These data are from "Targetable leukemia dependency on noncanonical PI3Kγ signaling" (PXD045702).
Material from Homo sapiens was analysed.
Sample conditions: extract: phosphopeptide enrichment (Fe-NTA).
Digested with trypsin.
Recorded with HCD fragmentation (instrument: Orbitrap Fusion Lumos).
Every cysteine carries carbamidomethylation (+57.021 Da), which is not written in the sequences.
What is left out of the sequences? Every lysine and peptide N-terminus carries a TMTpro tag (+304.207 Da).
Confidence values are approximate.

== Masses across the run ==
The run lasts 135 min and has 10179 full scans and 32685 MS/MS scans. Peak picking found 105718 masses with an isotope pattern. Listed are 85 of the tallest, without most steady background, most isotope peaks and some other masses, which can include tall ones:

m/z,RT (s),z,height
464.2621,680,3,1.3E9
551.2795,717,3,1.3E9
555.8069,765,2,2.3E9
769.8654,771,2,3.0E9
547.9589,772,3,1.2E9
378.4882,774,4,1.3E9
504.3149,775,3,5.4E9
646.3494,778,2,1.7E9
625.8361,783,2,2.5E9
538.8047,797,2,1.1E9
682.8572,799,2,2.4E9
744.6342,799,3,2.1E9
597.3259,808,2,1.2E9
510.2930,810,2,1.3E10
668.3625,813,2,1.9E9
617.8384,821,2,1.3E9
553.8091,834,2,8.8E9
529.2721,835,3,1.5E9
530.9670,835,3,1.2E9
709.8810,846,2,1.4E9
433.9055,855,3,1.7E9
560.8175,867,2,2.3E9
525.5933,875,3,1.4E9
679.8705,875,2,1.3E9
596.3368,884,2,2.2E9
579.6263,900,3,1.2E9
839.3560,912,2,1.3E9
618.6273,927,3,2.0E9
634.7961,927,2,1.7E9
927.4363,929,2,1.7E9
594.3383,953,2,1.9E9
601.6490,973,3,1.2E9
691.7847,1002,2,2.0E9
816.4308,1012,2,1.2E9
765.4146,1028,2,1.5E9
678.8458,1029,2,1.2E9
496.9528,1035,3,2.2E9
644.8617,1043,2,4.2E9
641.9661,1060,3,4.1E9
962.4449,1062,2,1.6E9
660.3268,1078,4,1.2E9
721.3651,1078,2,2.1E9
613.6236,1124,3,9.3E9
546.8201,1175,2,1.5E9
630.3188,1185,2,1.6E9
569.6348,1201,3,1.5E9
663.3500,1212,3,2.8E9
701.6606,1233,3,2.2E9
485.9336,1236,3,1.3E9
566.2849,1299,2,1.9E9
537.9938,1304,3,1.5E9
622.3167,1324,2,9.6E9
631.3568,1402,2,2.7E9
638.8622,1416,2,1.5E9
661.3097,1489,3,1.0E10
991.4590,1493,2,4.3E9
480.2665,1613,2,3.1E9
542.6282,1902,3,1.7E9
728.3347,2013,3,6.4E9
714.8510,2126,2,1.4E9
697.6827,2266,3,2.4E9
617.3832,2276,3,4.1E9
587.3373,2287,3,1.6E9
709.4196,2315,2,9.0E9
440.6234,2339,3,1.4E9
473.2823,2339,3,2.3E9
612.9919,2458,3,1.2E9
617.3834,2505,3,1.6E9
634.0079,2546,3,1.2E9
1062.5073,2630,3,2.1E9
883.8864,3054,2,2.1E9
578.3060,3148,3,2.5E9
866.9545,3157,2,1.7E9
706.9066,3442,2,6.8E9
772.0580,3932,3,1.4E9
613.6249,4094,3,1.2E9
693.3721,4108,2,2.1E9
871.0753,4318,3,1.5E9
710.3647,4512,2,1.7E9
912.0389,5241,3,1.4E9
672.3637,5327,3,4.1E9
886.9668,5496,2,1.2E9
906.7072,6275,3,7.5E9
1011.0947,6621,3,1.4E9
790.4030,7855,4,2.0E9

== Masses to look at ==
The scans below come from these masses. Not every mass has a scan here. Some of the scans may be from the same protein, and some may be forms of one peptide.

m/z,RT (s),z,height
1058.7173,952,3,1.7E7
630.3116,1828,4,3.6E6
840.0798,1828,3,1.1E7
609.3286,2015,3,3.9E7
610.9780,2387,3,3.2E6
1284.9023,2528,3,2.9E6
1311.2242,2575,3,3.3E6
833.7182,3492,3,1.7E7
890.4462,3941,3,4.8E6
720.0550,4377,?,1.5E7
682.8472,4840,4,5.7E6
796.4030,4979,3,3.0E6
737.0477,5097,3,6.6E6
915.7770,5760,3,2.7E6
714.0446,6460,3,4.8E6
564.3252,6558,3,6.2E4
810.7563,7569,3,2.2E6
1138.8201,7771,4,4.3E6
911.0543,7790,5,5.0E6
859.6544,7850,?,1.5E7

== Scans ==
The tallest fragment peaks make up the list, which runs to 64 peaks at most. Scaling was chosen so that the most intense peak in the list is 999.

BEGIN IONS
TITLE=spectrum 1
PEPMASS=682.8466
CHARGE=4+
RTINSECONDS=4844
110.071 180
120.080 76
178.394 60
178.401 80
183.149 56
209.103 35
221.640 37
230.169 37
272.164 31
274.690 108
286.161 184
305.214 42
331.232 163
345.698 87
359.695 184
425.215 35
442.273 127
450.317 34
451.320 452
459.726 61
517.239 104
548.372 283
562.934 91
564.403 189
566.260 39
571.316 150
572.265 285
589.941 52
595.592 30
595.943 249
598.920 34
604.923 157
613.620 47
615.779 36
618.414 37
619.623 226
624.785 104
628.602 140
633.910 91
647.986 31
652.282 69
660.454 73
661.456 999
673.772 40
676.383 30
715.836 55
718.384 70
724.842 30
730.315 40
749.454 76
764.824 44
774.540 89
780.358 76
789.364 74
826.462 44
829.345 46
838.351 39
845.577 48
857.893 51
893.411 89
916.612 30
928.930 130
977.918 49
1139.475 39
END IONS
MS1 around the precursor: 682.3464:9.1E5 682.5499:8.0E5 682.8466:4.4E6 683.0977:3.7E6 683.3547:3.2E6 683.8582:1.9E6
Identified fragments: y1 +K at 451.320 | y2 +L at 564.403 | y3 +P at 661.456 | y3++ at 331.232 | y4 +I at 774.540 | y5 +A at 845.577 | y6 +A at 916.612 | b1 +H at 442.273 | b1++ at 221.640 | b2 +E at 571.316 | b2++ at 286.161 | b3 +F at 718.384 | b3++ at 359.695 | b4++ +M at 425.215 | b8++ at 673.772 | b9++ +L at 730.315 | b11++ +SE at 838.351 | b12+++ +H at 604.923 | b13+++ +A at 628.602 | b14++ +A at 977.918 | b14+++ at 652.282 | b5-H3PO4++ at 459.726 | b6-H3PO4++ at 517.239 | b8-H3PO4++ at 624.785 | b10-H3PO4++ at 724.842 | b10-H2O++ at 764.824 | b11-H3PO4++ at 789.364 | b11-H2O++ at 829.345 | b12-H3PO4++ at 857.893 | b13-H3PO4++ at 893.411 | b14-H3PO4++ at 928.930 | int. HA at 209.103 | immonium H at 110.071 | immonium F at 120.080 | intact tag at 305.214
Putative peptide: HEFMS(+79.97)DTNLSEHAAIPLK
Confidence in the match: near certain, 99%
Alternatives: none found
Source protein: Dedicator of cytokinesis protein 2 (DOCK2, Q92608)

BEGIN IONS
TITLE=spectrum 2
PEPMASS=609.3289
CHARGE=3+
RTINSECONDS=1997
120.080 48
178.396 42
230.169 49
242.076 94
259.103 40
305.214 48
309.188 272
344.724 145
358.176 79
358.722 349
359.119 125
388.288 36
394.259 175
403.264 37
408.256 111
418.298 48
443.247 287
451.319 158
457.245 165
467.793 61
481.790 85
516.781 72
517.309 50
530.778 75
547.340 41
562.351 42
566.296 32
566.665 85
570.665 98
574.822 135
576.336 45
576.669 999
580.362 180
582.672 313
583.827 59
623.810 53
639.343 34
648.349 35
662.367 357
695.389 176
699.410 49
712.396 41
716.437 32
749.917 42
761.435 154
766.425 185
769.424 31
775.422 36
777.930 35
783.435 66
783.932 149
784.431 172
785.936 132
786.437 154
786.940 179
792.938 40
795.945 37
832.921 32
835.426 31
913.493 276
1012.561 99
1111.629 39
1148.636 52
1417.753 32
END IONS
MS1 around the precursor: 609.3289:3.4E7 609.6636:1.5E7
Identified fragments: y1 +K at 451.319 | y2 +E at 580.362 | y3 +D at 695.389 | y4 +A at 766.425 | y6 +VF at 1012.561 | y7 +V at 1111.629 | b3++ +RSS(+79.97) at 358.176 | b5++ +VV at 457.245 | b6++ +F at 530.778 | b7++ +A at 566.296 | b8++ +D at 623.810 | y2-H2O at 562.351 | b3-H3PO4++ at 309.188 | b4-H3PO4 at 716.437 | b4-H3PO4++ at 358.722 | b5-H3PO4++ at 408.256 | b6-H3PO4++ at 481.790 | b7-H3PO4++ at 517.309 | b8-H3PO4 at 1148.636 | b8-H3PO4++ at 574.822 | b9-H3PO4++ at 639.343 | parent-H3PO4+++ at 576.669 | parent++ at 913.493 | immonium F at 120.080 | intact tag at 305.214
Putative peptide: RSS(+79.97)VVFADEK
Confidence in the match: likely, 70%
Alternatives: RS(+79.97)SVVFADEK [long shot, 25%]
These differ only in where the modification sits.
Source protein: Dedicator of cytokinesis protein 2 (DOCK2, Q92608)

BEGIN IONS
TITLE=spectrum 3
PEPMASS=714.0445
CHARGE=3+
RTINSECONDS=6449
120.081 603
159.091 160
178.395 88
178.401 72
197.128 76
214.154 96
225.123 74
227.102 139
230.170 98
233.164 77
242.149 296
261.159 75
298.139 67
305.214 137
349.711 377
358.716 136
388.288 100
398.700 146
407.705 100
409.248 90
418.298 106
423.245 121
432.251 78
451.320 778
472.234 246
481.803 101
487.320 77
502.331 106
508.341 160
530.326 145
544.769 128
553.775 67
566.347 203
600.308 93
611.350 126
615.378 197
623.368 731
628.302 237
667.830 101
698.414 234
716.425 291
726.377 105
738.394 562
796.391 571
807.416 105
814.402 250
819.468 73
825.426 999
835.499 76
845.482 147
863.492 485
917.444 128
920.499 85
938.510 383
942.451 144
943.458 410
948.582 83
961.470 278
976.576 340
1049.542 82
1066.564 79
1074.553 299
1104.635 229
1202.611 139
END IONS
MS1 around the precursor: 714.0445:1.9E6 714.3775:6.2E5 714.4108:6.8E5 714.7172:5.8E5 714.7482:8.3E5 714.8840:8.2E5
Identified fragments: y1 +K at 451.320 | y2 +D at 566.347 | y3 +G at 623.368 | y4 +D at 738.394 | y5 +S at 825.426 | y6 +L at 938.510 | y7 +Q at 1066.564 | b1 +L at 418.298 | b4 +S(+79.97)QT at 814.402 | b5 +F at 961.470 | b6 +L at 1074.553 | b7 +Q at 1202.611 | y5-H2O at 807.416 | y6-H2O at 920.499 | y7-NH3 at 1049.542 | b2-H3PO4 at 487.320 | b3-H3PO4 at 615.378 | b4-H3PO4 at 716.425 | b4-H2O at 796.391 | b5-H3PO4 at 863.492 | b5-H2O at 943.458 | b6-H3PO4 at 976.576 | b7-H3PO4 at 1104.635 | int. LQ-CO at 214.154 | int. FL-CO at 233.164 | int. LQ at 242.149 | int. FL at 261.159 | immonium F at 120.081 | intact tag at 305.214
Putative peptide: LS(+79.97)QTFLQLSDGDK
Confidence in the match: near certain, 99%
Alternatives: none found
Source protein: Dedicator of cytokinesis protein 2 (DOCK2, Q92608)

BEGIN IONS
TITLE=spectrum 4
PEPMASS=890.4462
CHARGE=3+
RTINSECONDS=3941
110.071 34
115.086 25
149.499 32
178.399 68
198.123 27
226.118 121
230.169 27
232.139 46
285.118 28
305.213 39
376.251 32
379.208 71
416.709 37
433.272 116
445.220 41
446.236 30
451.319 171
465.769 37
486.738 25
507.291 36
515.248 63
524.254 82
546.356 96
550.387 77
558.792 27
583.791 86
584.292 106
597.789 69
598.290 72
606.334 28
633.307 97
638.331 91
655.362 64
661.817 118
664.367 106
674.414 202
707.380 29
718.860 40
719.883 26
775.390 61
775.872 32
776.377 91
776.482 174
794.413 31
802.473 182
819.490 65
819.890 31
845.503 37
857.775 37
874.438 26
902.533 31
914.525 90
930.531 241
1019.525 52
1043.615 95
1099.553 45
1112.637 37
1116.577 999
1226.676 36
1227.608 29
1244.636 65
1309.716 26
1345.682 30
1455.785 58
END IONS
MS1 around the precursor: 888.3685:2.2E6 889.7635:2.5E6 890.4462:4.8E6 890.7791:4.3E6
Identified fragments: y2 +GR at 232.139 | y3 +F at 379.208 | y5 +NI at 606.334 | y6 +T at 707.380 | y7 +S at 794.413 | y8++ +P at 446.236 | y9 +Q at 1019.525 | y10 +P at 1116.577 | y10++ at 558.792 | y11 +Q at 1244.636 | y12 +T at 1345.682 | b1 +Q at 433.272 | b2 +L at 546.356 | b3 +Q at 674.414 | b4 +Q at 802.473 | b5 +Q at 930.531 | b6 +L at 1043.615 | y8-NH3 at 874.438 | y10-NH3 at 1099.553 | y11-NH3 at 1227.608 | b7-H3PO4 at 1112.637 | b8-H3PO4 at 1226.676 | b10-H3PO4 at 1455.785 | a5 at 902.533 | int. QP-CO at 198.123 | int. QP at 226.118 | intact tag at 305.213
Putative peptide: QLQQQLS(+79.97)NTQPQPSTNIFGR
Confidence in the match: very likely, 90%
Alternatives: none found
Source protein: Mediator of RNA polymerase II transcription subunit 12 (MED12, Q93074)

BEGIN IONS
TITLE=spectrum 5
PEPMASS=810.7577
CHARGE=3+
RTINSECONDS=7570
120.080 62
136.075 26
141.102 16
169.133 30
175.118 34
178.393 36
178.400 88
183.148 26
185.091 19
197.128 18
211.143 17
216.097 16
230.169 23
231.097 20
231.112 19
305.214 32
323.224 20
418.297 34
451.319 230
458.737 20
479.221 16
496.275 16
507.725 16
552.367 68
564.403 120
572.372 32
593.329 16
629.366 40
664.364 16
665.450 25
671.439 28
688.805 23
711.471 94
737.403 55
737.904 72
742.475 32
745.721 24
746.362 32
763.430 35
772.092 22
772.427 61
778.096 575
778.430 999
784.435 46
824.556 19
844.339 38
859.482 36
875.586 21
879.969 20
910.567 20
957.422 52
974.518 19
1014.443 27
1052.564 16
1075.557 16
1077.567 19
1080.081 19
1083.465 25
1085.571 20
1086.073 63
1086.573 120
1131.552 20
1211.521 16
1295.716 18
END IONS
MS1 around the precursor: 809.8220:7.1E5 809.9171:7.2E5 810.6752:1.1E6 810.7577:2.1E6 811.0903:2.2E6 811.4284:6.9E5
Identified fragments: y1 +K at 451.319 | y2 +I at 564.403 | y3 +F at 711.471 | y4 +I at 824.556 | b4 at 844.339 | b5 +L at 957.422 | b6 +G at 1014.443 | b4-H3PO4 at 746.362 | b7-H2O at 1083.465 | b8-H3PO4 at 1131.552 | b8-H2O at 1211.521 | parent-H3PO4+++ at 778.096 | immonium F at 120.080 | intact tag at 305.214 | parent-H3PO4+++ M+1 at 778.430
Putative peptide: QS(+79.97)EDLGSQFTEIFIK
Confidence in the match: very likely, 90%
Alternatives: none found
Source protein: General vesicular transport factor p115 (USO1, O60763)

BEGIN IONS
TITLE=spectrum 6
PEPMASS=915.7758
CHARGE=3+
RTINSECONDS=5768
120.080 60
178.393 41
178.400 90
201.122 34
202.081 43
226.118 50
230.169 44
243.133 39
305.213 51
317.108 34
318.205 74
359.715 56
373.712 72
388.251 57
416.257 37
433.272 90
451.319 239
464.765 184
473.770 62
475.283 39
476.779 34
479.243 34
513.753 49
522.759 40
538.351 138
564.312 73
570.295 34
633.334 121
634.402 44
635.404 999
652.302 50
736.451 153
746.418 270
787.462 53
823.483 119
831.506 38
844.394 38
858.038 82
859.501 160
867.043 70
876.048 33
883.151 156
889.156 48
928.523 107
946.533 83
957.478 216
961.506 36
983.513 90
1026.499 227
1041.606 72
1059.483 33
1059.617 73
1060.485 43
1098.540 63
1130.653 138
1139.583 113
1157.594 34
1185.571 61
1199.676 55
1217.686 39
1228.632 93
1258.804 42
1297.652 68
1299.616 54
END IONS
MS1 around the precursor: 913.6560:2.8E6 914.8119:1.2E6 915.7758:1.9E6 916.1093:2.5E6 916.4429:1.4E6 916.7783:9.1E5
Identified fragments: y1 +K at 451.319 | y2 +S at 538.351 | y3 +P at 635.404 | y3++ at 318.205 | y4 +T at 736.451 | y5 +S at 823.483 | y6 +C at 983.513 | y7 +D at 1098.540 | y8 +S at 1185.571 | y9 +N at 1299.616 | b1 +Q at 433.272 | b2 +M at 564.312 | b4 +S(+79.97)I at 844.394 | b5 +I at 957.478 | b7 +SL at 1157.594 | b8 +A at 1228.632 | b3-H3PO4 at 633.334 | b4-H3PO4 at 746.418 | b5-H3PO4 at 859.501 | b6-H3PO4 at 946.533 | b6-H2O at 1026.499 | b7-H3PO4 at 1059.617 | b7-H2O at 1139.583 | b8-H3PO4 at 1130.653 | b9-H3PO4 at 1217.686 | b9-H2O at 1297.652 | int. IS at 201.122 | int. NS at 202.081 | int. NSD at 317.108 | intact tag at 305.213
Putative peptide: QMS(+79.97)IISLASMNSDCSTPSK
Confidence in the match: near certain, 99%
Alternatives: none found
Source protein: Dedicator of cytokinesis protein 2 (DOCK2, Q92608)

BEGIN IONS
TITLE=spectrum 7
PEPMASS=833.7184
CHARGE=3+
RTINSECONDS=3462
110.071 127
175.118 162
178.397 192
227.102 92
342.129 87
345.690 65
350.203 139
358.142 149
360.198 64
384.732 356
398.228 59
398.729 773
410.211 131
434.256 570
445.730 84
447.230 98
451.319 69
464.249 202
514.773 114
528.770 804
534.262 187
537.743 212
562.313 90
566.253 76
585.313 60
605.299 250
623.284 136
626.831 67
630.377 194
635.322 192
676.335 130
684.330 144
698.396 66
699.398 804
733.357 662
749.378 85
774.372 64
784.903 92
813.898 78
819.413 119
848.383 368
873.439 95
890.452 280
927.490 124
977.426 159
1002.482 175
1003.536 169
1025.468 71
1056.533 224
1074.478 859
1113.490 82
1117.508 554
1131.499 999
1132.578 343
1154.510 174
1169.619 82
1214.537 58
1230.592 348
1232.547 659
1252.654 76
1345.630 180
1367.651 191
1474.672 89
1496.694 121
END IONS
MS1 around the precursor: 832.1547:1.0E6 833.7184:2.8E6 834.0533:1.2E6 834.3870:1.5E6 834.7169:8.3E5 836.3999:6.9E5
Identified fragments: y1 +R at 175.118 | y4 +GAG at 360.198 | y5 +S at 447.230 | y6 +S at 534.262 | y7 +A at 605.299 | y8 +A at 676.335 | y9 +G at 733.357 | y10 +D at 848.383 | y11 +E at 977.426 | y12 +P at 1074.478 | y12++ at 537.743 | y13 +G at 1131.499 | y13++ at 566.253 | y14 +T at 1232.547 | y15 +L at 1345.630 | y16 +E at 1474.672 | b1 +E at 434.256 | b3 +PV at 630.377 | b6 +S(+79.97)PM at 1025.468 | b7 +E at 1154.510 | y13-H2O at 1113.490 | y14-H2O at 1214.537 | b4-H3PO4 at 699.398 | b6-H3PO4 at 927.490 | b7-H3PO4 at 1056.533 | b8-H3PO4 at 1169.619 | int. PE at 227.102 | int. PED at 342.129 | int. PME at 358.142
Putative peptide: EPVS(+79.97)PMELTGPEDGAASSGAGR
Confidence in the match: near certain, 99%
Alternatives: none found
Source protein: Lysine-specific demethylase 4B (KDM4B, O94953)
Looks chimeric with: EQQEAIEHIDEVQNEIDR [z=3] - b2 at 562.313 | y6 at 774.372 | b4 at 819.413 | y7 at 873.439 | b5 at 890.452 | y8 at 1002.482 | b6 at 1003.536 | y9 at 1117.508 | b7 at 1132.578 | y10 at 1230.592 | y11 at 1367.651 | y12 at 1496.694

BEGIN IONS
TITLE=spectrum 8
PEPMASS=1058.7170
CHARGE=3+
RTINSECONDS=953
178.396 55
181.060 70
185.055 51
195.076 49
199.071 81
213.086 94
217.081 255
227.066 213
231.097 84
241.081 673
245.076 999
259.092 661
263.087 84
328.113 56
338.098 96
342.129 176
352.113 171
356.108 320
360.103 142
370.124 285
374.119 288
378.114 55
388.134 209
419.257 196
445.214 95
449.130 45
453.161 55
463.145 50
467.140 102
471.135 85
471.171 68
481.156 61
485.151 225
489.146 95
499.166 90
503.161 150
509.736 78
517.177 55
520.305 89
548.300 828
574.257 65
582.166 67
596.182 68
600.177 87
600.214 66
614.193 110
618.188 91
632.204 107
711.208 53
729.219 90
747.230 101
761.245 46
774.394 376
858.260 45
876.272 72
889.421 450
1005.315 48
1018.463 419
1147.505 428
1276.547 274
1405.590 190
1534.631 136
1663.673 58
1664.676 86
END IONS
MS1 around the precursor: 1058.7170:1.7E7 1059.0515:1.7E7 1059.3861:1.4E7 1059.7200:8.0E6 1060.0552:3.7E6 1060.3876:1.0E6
Identified fragments: -
Putative peptide: unidentified

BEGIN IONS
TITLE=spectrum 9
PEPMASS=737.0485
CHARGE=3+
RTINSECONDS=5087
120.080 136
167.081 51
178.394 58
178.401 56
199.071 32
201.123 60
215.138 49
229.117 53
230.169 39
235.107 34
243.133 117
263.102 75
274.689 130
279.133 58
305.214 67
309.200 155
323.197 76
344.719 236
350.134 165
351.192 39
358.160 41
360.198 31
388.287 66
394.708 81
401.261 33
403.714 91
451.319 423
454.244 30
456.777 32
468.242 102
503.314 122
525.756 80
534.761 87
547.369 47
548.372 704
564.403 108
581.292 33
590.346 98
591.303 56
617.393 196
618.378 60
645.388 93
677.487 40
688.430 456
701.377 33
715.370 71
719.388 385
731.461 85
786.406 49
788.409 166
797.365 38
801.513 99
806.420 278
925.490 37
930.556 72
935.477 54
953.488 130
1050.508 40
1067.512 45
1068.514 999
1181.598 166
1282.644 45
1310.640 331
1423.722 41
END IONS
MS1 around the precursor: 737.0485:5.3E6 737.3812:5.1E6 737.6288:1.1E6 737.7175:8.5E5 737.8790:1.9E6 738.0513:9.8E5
Identified fragments: y1 +K at 451.319 | y2 +P at 548.372 | y2++ at 274.689 | y3 +S(+79.97) at 715.370 | y4 +A at 786.406 | b2 +PT at 503.314 | b3 +S at 590.346 | b4 +E at 719.388 | b5 +S at 806.420 | b6 +F at 953.488 | b7 +D at 1068.514 | b8 +L at 1181.598 | b9 +E at 1310.640 | b10 +L at 1423.722 | y3-H3PO4 at 617.393 | y3-H3PO4++ at 309.200 | y4-H3PO4 at 688.430 | y4-H3PO4++ at 344.719 | y5-H3PO4 at 801.513 | y5-H3PO4++ at 401.261 | y6-H3PO4 at 930.556 | b4-H2O at 701.377 | b5-H2O at 788.409 | b6-H2O at 935.477 | b7-H2O at 1050.508 | a6 at 925.490 | a9 at 1282.644 | int. DL-CO at 201.123 | int. LE-CO at 215.138 | int. DL at 229.117 | int. SF at 235.107 | int. LE at 243.133 | int. FD at 263.102 | int. SFD at 350.134 | int. DLE at 358.160 | immonium F at 120.080 | intact tag at 305.214
Putative peptide: PTSESFDLELAS(+79.97)PK
Confidence in the match: near certain, 99%
Alternatives: none found
Source protein: Dedicator of cytokinesis protein 2 (DOCK2, Q92608)

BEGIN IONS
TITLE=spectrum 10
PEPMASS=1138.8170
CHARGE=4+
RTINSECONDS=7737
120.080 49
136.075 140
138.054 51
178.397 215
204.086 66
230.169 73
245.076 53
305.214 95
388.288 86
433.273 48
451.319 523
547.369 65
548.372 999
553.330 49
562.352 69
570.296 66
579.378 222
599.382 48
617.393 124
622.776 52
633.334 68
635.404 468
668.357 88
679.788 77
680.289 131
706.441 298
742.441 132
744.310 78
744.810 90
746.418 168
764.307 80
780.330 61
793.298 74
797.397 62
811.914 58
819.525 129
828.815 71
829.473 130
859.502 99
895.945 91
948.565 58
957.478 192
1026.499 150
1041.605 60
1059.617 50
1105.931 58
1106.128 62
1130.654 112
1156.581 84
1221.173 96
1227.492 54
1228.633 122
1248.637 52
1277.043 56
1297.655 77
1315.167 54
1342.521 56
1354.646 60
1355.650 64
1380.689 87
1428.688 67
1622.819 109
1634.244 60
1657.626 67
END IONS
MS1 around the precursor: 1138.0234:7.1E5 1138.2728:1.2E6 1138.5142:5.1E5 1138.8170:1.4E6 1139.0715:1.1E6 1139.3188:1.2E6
Identified fragments: y1 +K at 451.319 | y2 +P at 548.372 | y3 +S at 635.404 | y4 +A at 706.441 | y5 +L at 819.525 | y6 +E at 948.565 | y17++ at 1221.173 | b1 +Q at 433.273 | b5 at 957.478 | b8 +SLA at 1228.633 | y3-H2O at 617.393 | b3-H3PO4 at 633.334 | b4-H3PO4 at 746.418 | b5-H3PO4 at 859.502 | b6-H2O at 1026.499 | b7-H3PO4 at 1059.617 | b8-H3PO4 at 1130.654 | b9-H2O at 1297.655 | b10-H2O at 1428.688 | b19-H3PO4++ at 1315.167 | b19-NH3++ at 1355.650 | immonium F at 120.080 | intact tag at 305.214
Putative peptide: QMS(+79.97)IISLASMNSDCSTPSKPTSESFDLELASPK selected as M+1
Confidence in the match: likely, 80%
Alternatives: QMS(+79.97)IISLASMN(+0.98)SDCSTPSKPTSESFDLELASPK [long shot, 5%]
Deamidation and a 13C precursor both add about 1 Da.
Source protein: Dedicator of cytokinesis protein 2 (DOCK2, Q92608)

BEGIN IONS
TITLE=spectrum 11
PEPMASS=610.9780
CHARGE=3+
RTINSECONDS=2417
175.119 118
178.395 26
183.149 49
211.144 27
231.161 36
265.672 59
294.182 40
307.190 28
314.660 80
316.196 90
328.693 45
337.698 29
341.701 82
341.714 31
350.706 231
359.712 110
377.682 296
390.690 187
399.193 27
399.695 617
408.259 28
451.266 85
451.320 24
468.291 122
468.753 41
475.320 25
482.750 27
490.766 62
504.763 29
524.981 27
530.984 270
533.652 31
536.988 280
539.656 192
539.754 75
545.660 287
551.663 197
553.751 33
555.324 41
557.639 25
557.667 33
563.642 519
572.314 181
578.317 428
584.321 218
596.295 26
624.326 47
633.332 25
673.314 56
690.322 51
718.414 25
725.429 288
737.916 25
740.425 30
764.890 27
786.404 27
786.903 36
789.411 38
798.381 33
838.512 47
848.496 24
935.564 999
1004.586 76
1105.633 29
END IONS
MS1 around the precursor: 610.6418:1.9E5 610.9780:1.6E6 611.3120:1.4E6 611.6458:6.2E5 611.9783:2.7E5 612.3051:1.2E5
Identified fragments: y1 +R at 175.119 | y4 +PPV at 468.291 | y5 +S at 555.324 | y7 +IG at 725.429 | y8 +I at 838.512 | y9 +P at 935.564 | b1++ +R at 231.161 | b2++ +S(+79.97) at 314.660 | b6++ at 553.751 | y4-NH3 at 451.266 | y10-H3PO4 at 1004.586 | y11-H3PO4 at 1105.633 | b2-H3PO4++ at 265.672 | b3-H3PO4++ at 316.196 | b4-H3PO4 at 798.381 | b4-H3PO4++ at 399.695 | b6-H3PO4++ at 504.763 | b9-H3PO4++ at 633.332 | b9-H2O++ at 673.314 | parent-H3PO4+++ at 578.317 | int. PI-CO at 183.149 | int. PI at 211.144 | int. PPV at 294.182
Putative peptide: RS(+79.97)TS(+79.97)PIIGSPPVR
Confidence in the match: near certain, 99%
Alternatives: none found
Source protein: Protein PAT1 homolog 1 (PATL1, Q86TB9)

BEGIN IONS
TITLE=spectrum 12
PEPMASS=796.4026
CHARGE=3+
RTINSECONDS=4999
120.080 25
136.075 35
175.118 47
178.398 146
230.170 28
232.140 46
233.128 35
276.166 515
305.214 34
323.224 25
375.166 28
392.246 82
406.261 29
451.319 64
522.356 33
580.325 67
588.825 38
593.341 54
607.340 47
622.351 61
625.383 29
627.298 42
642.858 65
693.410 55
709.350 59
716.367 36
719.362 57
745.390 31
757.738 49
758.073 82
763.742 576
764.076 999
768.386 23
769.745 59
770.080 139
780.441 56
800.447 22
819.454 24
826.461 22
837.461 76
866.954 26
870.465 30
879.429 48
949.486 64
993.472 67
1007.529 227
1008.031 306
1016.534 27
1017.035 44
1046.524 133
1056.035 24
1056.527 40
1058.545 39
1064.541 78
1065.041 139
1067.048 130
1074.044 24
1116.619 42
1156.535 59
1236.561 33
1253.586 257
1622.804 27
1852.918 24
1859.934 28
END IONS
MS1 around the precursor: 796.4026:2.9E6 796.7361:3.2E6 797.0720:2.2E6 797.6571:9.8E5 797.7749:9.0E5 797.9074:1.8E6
Identified fragments: y1 +R at 175.118 | y2 +T at 276.166 | y10 at 1046.524 | y14++ at 745.390 | b1 +S at 392.246 | b11++ at 768.386 | b12 +S at 1622.804 | b17++ at 1056.527 | b5-H3PO4 at 800.447 | b9-H3PO4++ at 622.351 | b13-H3PO4++ at 819.454 | b17-H3PO4++ at 1007.529 | parent-H3PO4+++ at 763.742 | immonium F at 120.080 | intact tag at 305.214 | parent-H3PO4+++ M+1 at 764.076 | b17-H3PO4++ M+1 at 1008.031
Putative peptide: SPS(+79.97)LESLSRPPSLGFGDTR
Confidence in the match: very likely, 85%
Alternatives: S(+79.97)PSLESLSRPPSLGFGDTR [long shot, 10%]
These differ only in where the modification sits.
Source protein: Cytospin-B (SPECC1, Q5M775)

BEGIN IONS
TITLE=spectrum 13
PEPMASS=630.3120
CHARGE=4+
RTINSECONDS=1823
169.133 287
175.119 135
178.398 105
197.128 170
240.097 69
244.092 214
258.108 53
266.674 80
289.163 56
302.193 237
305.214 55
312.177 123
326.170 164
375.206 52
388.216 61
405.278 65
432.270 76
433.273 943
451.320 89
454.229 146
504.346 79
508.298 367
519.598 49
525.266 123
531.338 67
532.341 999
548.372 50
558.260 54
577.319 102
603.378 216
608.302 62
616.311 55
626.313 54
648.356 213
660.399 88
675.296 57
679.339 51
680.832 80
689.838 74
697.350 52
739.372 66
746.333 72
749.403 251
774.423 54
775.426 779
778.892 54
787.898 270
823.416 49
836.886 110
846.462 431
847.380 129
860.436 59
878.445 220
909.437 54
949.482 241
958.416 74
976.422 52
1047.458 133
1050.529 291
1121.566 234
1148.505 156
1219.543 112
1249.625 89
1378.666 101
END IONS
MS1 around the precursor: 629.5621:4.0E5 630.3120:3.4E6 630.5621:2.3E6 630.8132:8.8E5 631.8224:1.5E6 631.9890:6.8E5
Identified fragments: y1 +R at 175.119 | y2 +H at 312.177 | y4 +PV at 508.298 | y5 +S(+79.97) at 675.296 | y6 +A at 746.333 | y7 +T at 847.380 | y8 +E at 976.422 | y9 +A at 1047.458 | y10 +T at 1148.505 | y11 +A at 1219.543 | y15++ at 836.886 | y15+++ at 558.260 | b1 +Q at 433.273 | b2 +V at 532.341 | b3 +A at 603.378 | b4 +G at 660.399 | b5 +D at 775.426 | b6 +A at 846.462 | y5-H3PO4 at 577.319 | y5-H3PO4++ at 289.163 | y6-H3PO4 at 648.356 | y7-H3PO4 at 749.403 | y7-H3PO4++ at 375.206 | y8-H3PO4 at 878.445 | y9-H3PO4 at 949.482 | y10-H3PO4 at 1050.529 | y11-H3PO4 at 1121.566 | y12-H3PO4 at 1249.625 | y13-H3PO4 at 1378.666 | y13-H3PO4++ at 689.838 | y14-H3PO4++ at 739.372 | y15-H3PO4++ at 787.898 | y16-H3PO4++ at 823.416 | y18-H3PO4++ at 909.437 | a1 at 405.278 | a2 at 504.346 | int. PV-CO at 169.133 | int. PV at 197.128 | int. EQ-H2O at 240.097 | int. AGD at 244.092 | int. EQ at 258.108 | int. PVE at 326.170 | int. PVEQ at 454.229 | int. PVEQA at 525.266 | int. PVEQAT at 626.313 | intact tag at 305.214
Putative peptide: QVAGDAPVEQATAETAS(+79.97)PVHR
Confidence in the match: near certain, 99%
Alternatives: none found
Source protein: Ras-responsive element-binding protein 1 (RREB1, Q92766)

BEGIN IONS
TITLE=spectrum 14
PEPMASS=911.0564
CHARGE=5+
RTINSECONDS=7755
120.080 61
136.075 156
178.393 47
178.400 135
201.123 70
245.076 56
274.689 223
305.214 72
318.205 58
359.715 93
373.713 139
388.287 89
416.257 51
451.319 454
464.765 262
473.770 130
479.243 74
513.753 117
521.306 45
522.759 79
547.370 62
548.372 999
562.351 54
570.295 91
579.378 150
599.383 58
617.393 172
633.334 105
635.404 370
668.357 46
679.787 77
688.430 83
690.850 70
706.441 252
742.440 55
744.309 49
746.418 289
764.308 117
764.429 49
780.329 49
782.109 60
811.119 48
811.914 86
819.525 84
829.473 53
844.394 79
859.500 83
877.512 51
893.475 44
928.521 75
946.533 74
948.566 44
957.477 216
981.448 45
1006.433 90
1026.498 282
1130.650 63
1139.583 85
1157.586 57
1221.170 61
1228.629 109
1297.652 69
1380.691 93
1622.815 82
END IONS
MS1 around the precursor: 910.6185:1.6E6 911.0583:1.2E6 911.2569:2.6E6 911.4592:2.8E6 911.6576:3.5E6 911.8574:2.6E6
Compared with scan 6, the neutral mass is about 1805.94 Da heavier. Shared peaks include scan 6's b4, b5, b7, b8 and y1. Shifted by that mass, divided by the ion's charge: that scan's y3++ to 1221.170 (y17++ here).
Identified fragments: y1 +K at 451.319 | y2 +P at 548.372 | y2++ at 274.689 | y3 +S at 635.404 | y3++ at 318.205 | y4 +A at 706.441 | y5 +L at 819.525 | y6 +E at 948.566 | y17++ at 1221.170 | b4 at 844.394 | b5 +I at 957.477 | b7 +SL at 1157.586 | b8 +A at 1228.629 | y3-H2O at 617.393 | y4-H2O at 688.430 | b3-H3PO4 at 633.334 | b4-H3PO4 at 746.418 | b5-H3PO4 at 859.500 | b6-H3PO4 at 946.533 | b6-H2O at 1026.498 | b7-H2O at 1139.583 | b8-H3PO4 at 1130.650 | b9-H2O at 1297.652 | int. IS at 201.123 | immonium F at 120.080 | intact tag at 305.214
Putative peptide: QMS(+79.97)IISLASMNSDCSTPSKPTSESFDLELASPK
Confidence in the match: very likely, 90%
Alternatives: none found
Source protein: Dedicator of cytokinesis protein 2 (DOCK2, Q92608)

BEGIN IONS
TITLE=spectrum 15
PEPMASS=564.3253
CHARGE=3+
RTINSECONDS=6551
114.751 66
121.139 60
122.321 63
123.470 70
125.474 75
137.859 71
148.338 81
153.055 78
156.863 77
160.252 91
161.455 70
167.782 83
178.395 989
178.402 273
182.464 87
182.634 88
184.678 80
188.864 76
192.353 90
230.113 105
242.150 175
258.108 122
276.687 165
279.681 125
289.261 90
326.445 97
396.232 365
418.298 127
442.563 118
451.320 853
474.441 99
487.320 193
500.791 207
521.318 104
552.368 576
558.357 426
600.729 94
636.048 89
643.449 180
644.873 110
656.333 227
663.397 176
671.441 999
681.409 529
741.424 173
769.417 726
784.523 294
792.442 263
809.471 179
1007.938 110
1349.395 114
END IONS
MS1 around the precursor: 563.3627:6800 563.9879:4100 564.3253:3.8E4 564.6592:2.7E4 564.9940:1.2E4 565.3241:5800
Identified fragments: y1 +K at 451.320 | y2 +T at 552.368 | y2++ at 276.687 | y3 +E at 681.409 | y4 +Q at 809.471 | b1 +L at 418.298 | b3 +S(+79.97)A at 656.333 | b4 +L at 769.417 | y3-H2O at 663.397 | y4-NH3 at 792.442 | y4-H2O++ at 396.232 | b2-H3PO4 at 487.320 | b3-H3PO4 at 558.357 | b4-H3PO4 at 671.441 | b5-H3PO4 at 784.523 | a4 at 741.424 | int. QE-CO at 230.113 | int. LQ at 242.150 | int. QE at 258.108
Putative peptide: LS(+79.97)ALLQETK
Confidence in the match: near certain, 99%
Alternatives: none found
Source protein: General vesicular transport factor p115 (USO1, O60763)

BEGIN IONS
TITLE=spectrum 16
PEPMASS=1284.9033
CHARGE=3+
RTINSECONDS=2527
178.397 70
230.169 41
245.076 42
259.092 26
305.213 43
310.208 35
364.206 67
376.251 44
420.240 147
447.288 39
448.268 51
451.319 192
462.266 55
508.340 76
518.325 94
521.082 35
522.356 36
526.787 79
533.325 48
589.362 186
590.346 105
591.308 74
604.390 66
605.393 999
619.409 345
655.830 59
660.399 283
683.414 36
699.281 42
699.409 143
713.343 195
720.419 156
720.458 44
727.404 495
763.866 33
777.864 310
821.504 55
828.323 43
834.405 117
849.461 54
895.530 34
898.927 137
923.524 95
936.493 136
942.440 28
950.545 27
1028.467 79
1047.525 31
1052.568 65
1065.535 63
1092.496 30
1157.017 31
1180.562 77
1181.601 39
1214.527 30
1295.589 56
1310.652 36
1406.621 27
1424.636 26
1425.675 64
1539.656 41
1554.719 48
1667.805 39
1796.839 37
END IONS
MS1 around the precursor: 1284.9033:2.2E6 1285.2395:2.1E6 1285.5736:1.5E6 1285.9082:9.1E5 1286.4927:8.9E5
Identified fragments: y1 +K at 451.319 | y2 +G at 508.340 | y3 +P at 605.393 | y4 +D at 720.419 | y5 +E at 849.461 | y6 +S at 936.493 | y7 +E at 1065.535 | y8 +D at 1180.562 | y9 +D at 1295.589 | y10 +E at 1424.636 | y11 +D at 1539.656 | b1 +D at 420.240 | b2 +L at 533.325 | b3 +G at 590.346 | b4 +H at 727.404 | b4++ at 364.206 | b6 +PV at 923.524 | b6++ at 462.266 | b7 +E at 1052.568 | b7++ at 526.787 | b8 +E at 1181.601 | b8++ at 591.308 | b9 +E at 1310.652 | b9++ at 655.830 | b10 +D at 1425.675 | b10++ at 713.343 | b11 +E at 1554.719 | b11++ at 777.864 | b12 +L at 1667.805 | b12++ at 834.405 | b13 +E at 1796.839 | b13++ at 898.927 | b14++ +S at 942.440 | b16++ +GD at 1028.467 | b17++ +Q at 1092.496 | b18++ +E at 1157.017 | b19++ +D at 1214.527 | y7-H2O at 1047.525 | y10-H2O at 1406.621 | a4 at 699.409 | a6 at 895.530 | int. ED at 245.076 | int. EE at 259.092 | int. PVEEED at 699.281 | intact tag at 305.213
Putative peptide: DLGHPVEEEDELESGDQEDEDDESEDPGK selected as M+1
Confidence in the match: near certain, 99%
Alternatives: none found
Source protein: General vesicular transport factor p115 (USO1, O60763)

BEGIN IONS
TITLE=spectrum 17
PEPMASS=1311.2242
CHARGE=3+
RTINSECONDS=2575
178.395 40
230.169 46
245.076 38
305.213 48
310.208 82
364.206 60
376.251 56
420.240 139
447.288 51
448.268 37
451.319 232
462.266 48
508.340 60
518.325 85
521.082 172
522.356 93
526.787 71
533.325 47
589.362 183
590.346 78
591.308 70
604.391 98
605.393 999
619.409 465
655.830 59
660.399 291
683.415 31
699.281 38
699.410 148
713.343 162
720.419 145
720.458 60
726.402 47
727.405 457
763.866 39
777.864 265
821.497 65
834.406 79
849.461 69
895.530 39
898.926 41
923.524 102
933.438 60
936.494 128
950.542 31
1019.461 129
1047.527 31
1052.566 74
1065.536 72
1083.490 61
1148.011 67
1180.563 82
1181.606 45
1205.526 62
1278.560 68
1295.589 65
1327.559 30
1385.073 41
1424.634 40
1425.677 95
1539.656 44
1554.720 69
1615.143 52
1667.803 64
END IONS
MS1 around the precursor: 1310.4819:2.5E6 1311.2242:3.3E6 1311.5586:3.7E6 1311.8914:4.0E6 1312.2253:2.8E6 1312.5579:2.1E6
Identified fragments: y1 +K at 451.319 | y2 +G at 508.340 | y3 +P at 605.393 | y4 +D at 720.419 | y5 +E at 849.461 | y6 +S at 936.494 | y7 +E at 1065.536 | y8 +D at 1180.563 | y9 +D at 1295.589 | y10 +E at 1424.634 | y11 +D at 1539.656 | b1 +D at 420.240 | b2 +L at 533.325 | b3 +G at 590.346 | b4 +H at 727.405 | b4++ at 364.206 | b6 +PV at 923.524 | b6++ at 462.266 | b7 +E at 1052.566 | b7++ at 526.787 | b8 +E at 1181.606 | b8++ at 591.308 | b9++ +E at 655.830 | b10 +D at 1425.677 | b10++ at 713.343 | b11 +E at 1554.720 | b11++ at 777.864 | b12 +L at 1667.803 | b12++ at 834.406 | b13++ +E at 898.926 | y7-H2O at 1047.527 | b14-H3PO4++ at 933.438 | b16-H3PO4++ at 1019.461 | b17-H3PO4++ at 1083.490 | b18-H3PO4++ at 1148.011 | b19-H3PO4++ at 1205.526 | b21-H3PO4++ at 1327.559 | b22-H3PO4++ at 1385.073 | b26-H3PO4++ at 1615.143 | a4 at 699.410 | a6 at 895.530 | parent-H3PO4+++ at 1278.560 | int. ED at 245.076 | int. PVEEED at 699.281 | intact tag at 305.213
Putative peptide: DLGHPVEEEDELES(+79.97)GDQEDEDDESEDPGK
Confidence in the match: near certain, 99%
Alternatives: none found
Source protein: General vesicular transport factor p115 (USO1, O60763)

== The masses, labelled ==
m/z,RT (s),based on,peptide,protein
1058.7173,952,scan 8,unknown,-
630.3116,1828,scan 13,QVAGDAPVEQATAETAS(+79.97)PVHR,RREB1
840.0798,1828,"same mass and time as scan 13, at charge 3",QVAGDAPVEQATAETAS(+79.97)PVHR,RREB1
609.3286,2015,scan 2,RSS(+79.97)VVFADEK (site uncertain),DOCK2
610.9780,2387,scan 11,RS(+79.97)TS(+79.97)PIIGSPPVR,PATL1
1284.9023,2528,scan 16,DLGHPVEEEDELESGDQEDEDDESEDPGK selected as M+1,USO1
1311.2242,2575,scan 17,DLGHPVEEEDELES(+79.97)GDQEDEDDESEDPGK,USO1
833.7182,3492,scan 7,EPVS(+79.97)PMELTGPEDGAASSGAGR,KDM4B
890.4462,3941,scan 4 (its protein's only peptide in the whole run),QLQQQLS(+79.97)NTQPQPSTNIFGR,MED12 (rests on one peptide)
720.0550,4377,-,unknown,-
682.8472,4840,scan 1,HEFMS(+79.97)DTNLSEHAAIPLK,DOCK2
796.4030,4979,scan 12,SPS(+79.97)LESLSRPPSLGFGDTR (site uncertain),SPECC1
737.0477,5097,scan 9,PTSESFDLELAS(+79.97)PK,DOCK2
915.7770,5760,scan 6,QMS(+79.97)IISLASMNSDCSTPSK,DOCK2
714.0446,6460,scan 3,LS(+79.97)QTFLQLSDGDK,DOCK2
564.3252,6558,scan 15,LS(+79.97)ALLQETK,USO1
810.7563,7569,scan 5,QS(+79.97)EDLGSQFTEIFIK,USO1
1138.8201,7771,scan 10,QMS(+79.97)IISLASMNSDCSTPSKPTSESFDLELASPK selected as M+1 (uncertain),DOCK2
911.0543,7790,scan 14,QMS(+79.97)IISLASMNSDCSTPSKPTSESFDLELASPK,DOCK2
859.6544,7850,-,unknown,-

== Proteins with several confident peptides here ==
- Scans 1, 2, 3, 6, 9, 10 and 14: 6 peptides of Dedicator of cytokinesis protein 2 (DOCK2, Q92608). These scans cover residues 1642-1674, 1704-1713, 1727-1744 and 1783-1795 of its 1830 residues.
- Scans 5, 15, 16 and 17: 3 peptides of General vesicular transport factor p115 (USO1, O60763). These scans cover residues 105-119, 850-858 and 929-957 of its 962 residues.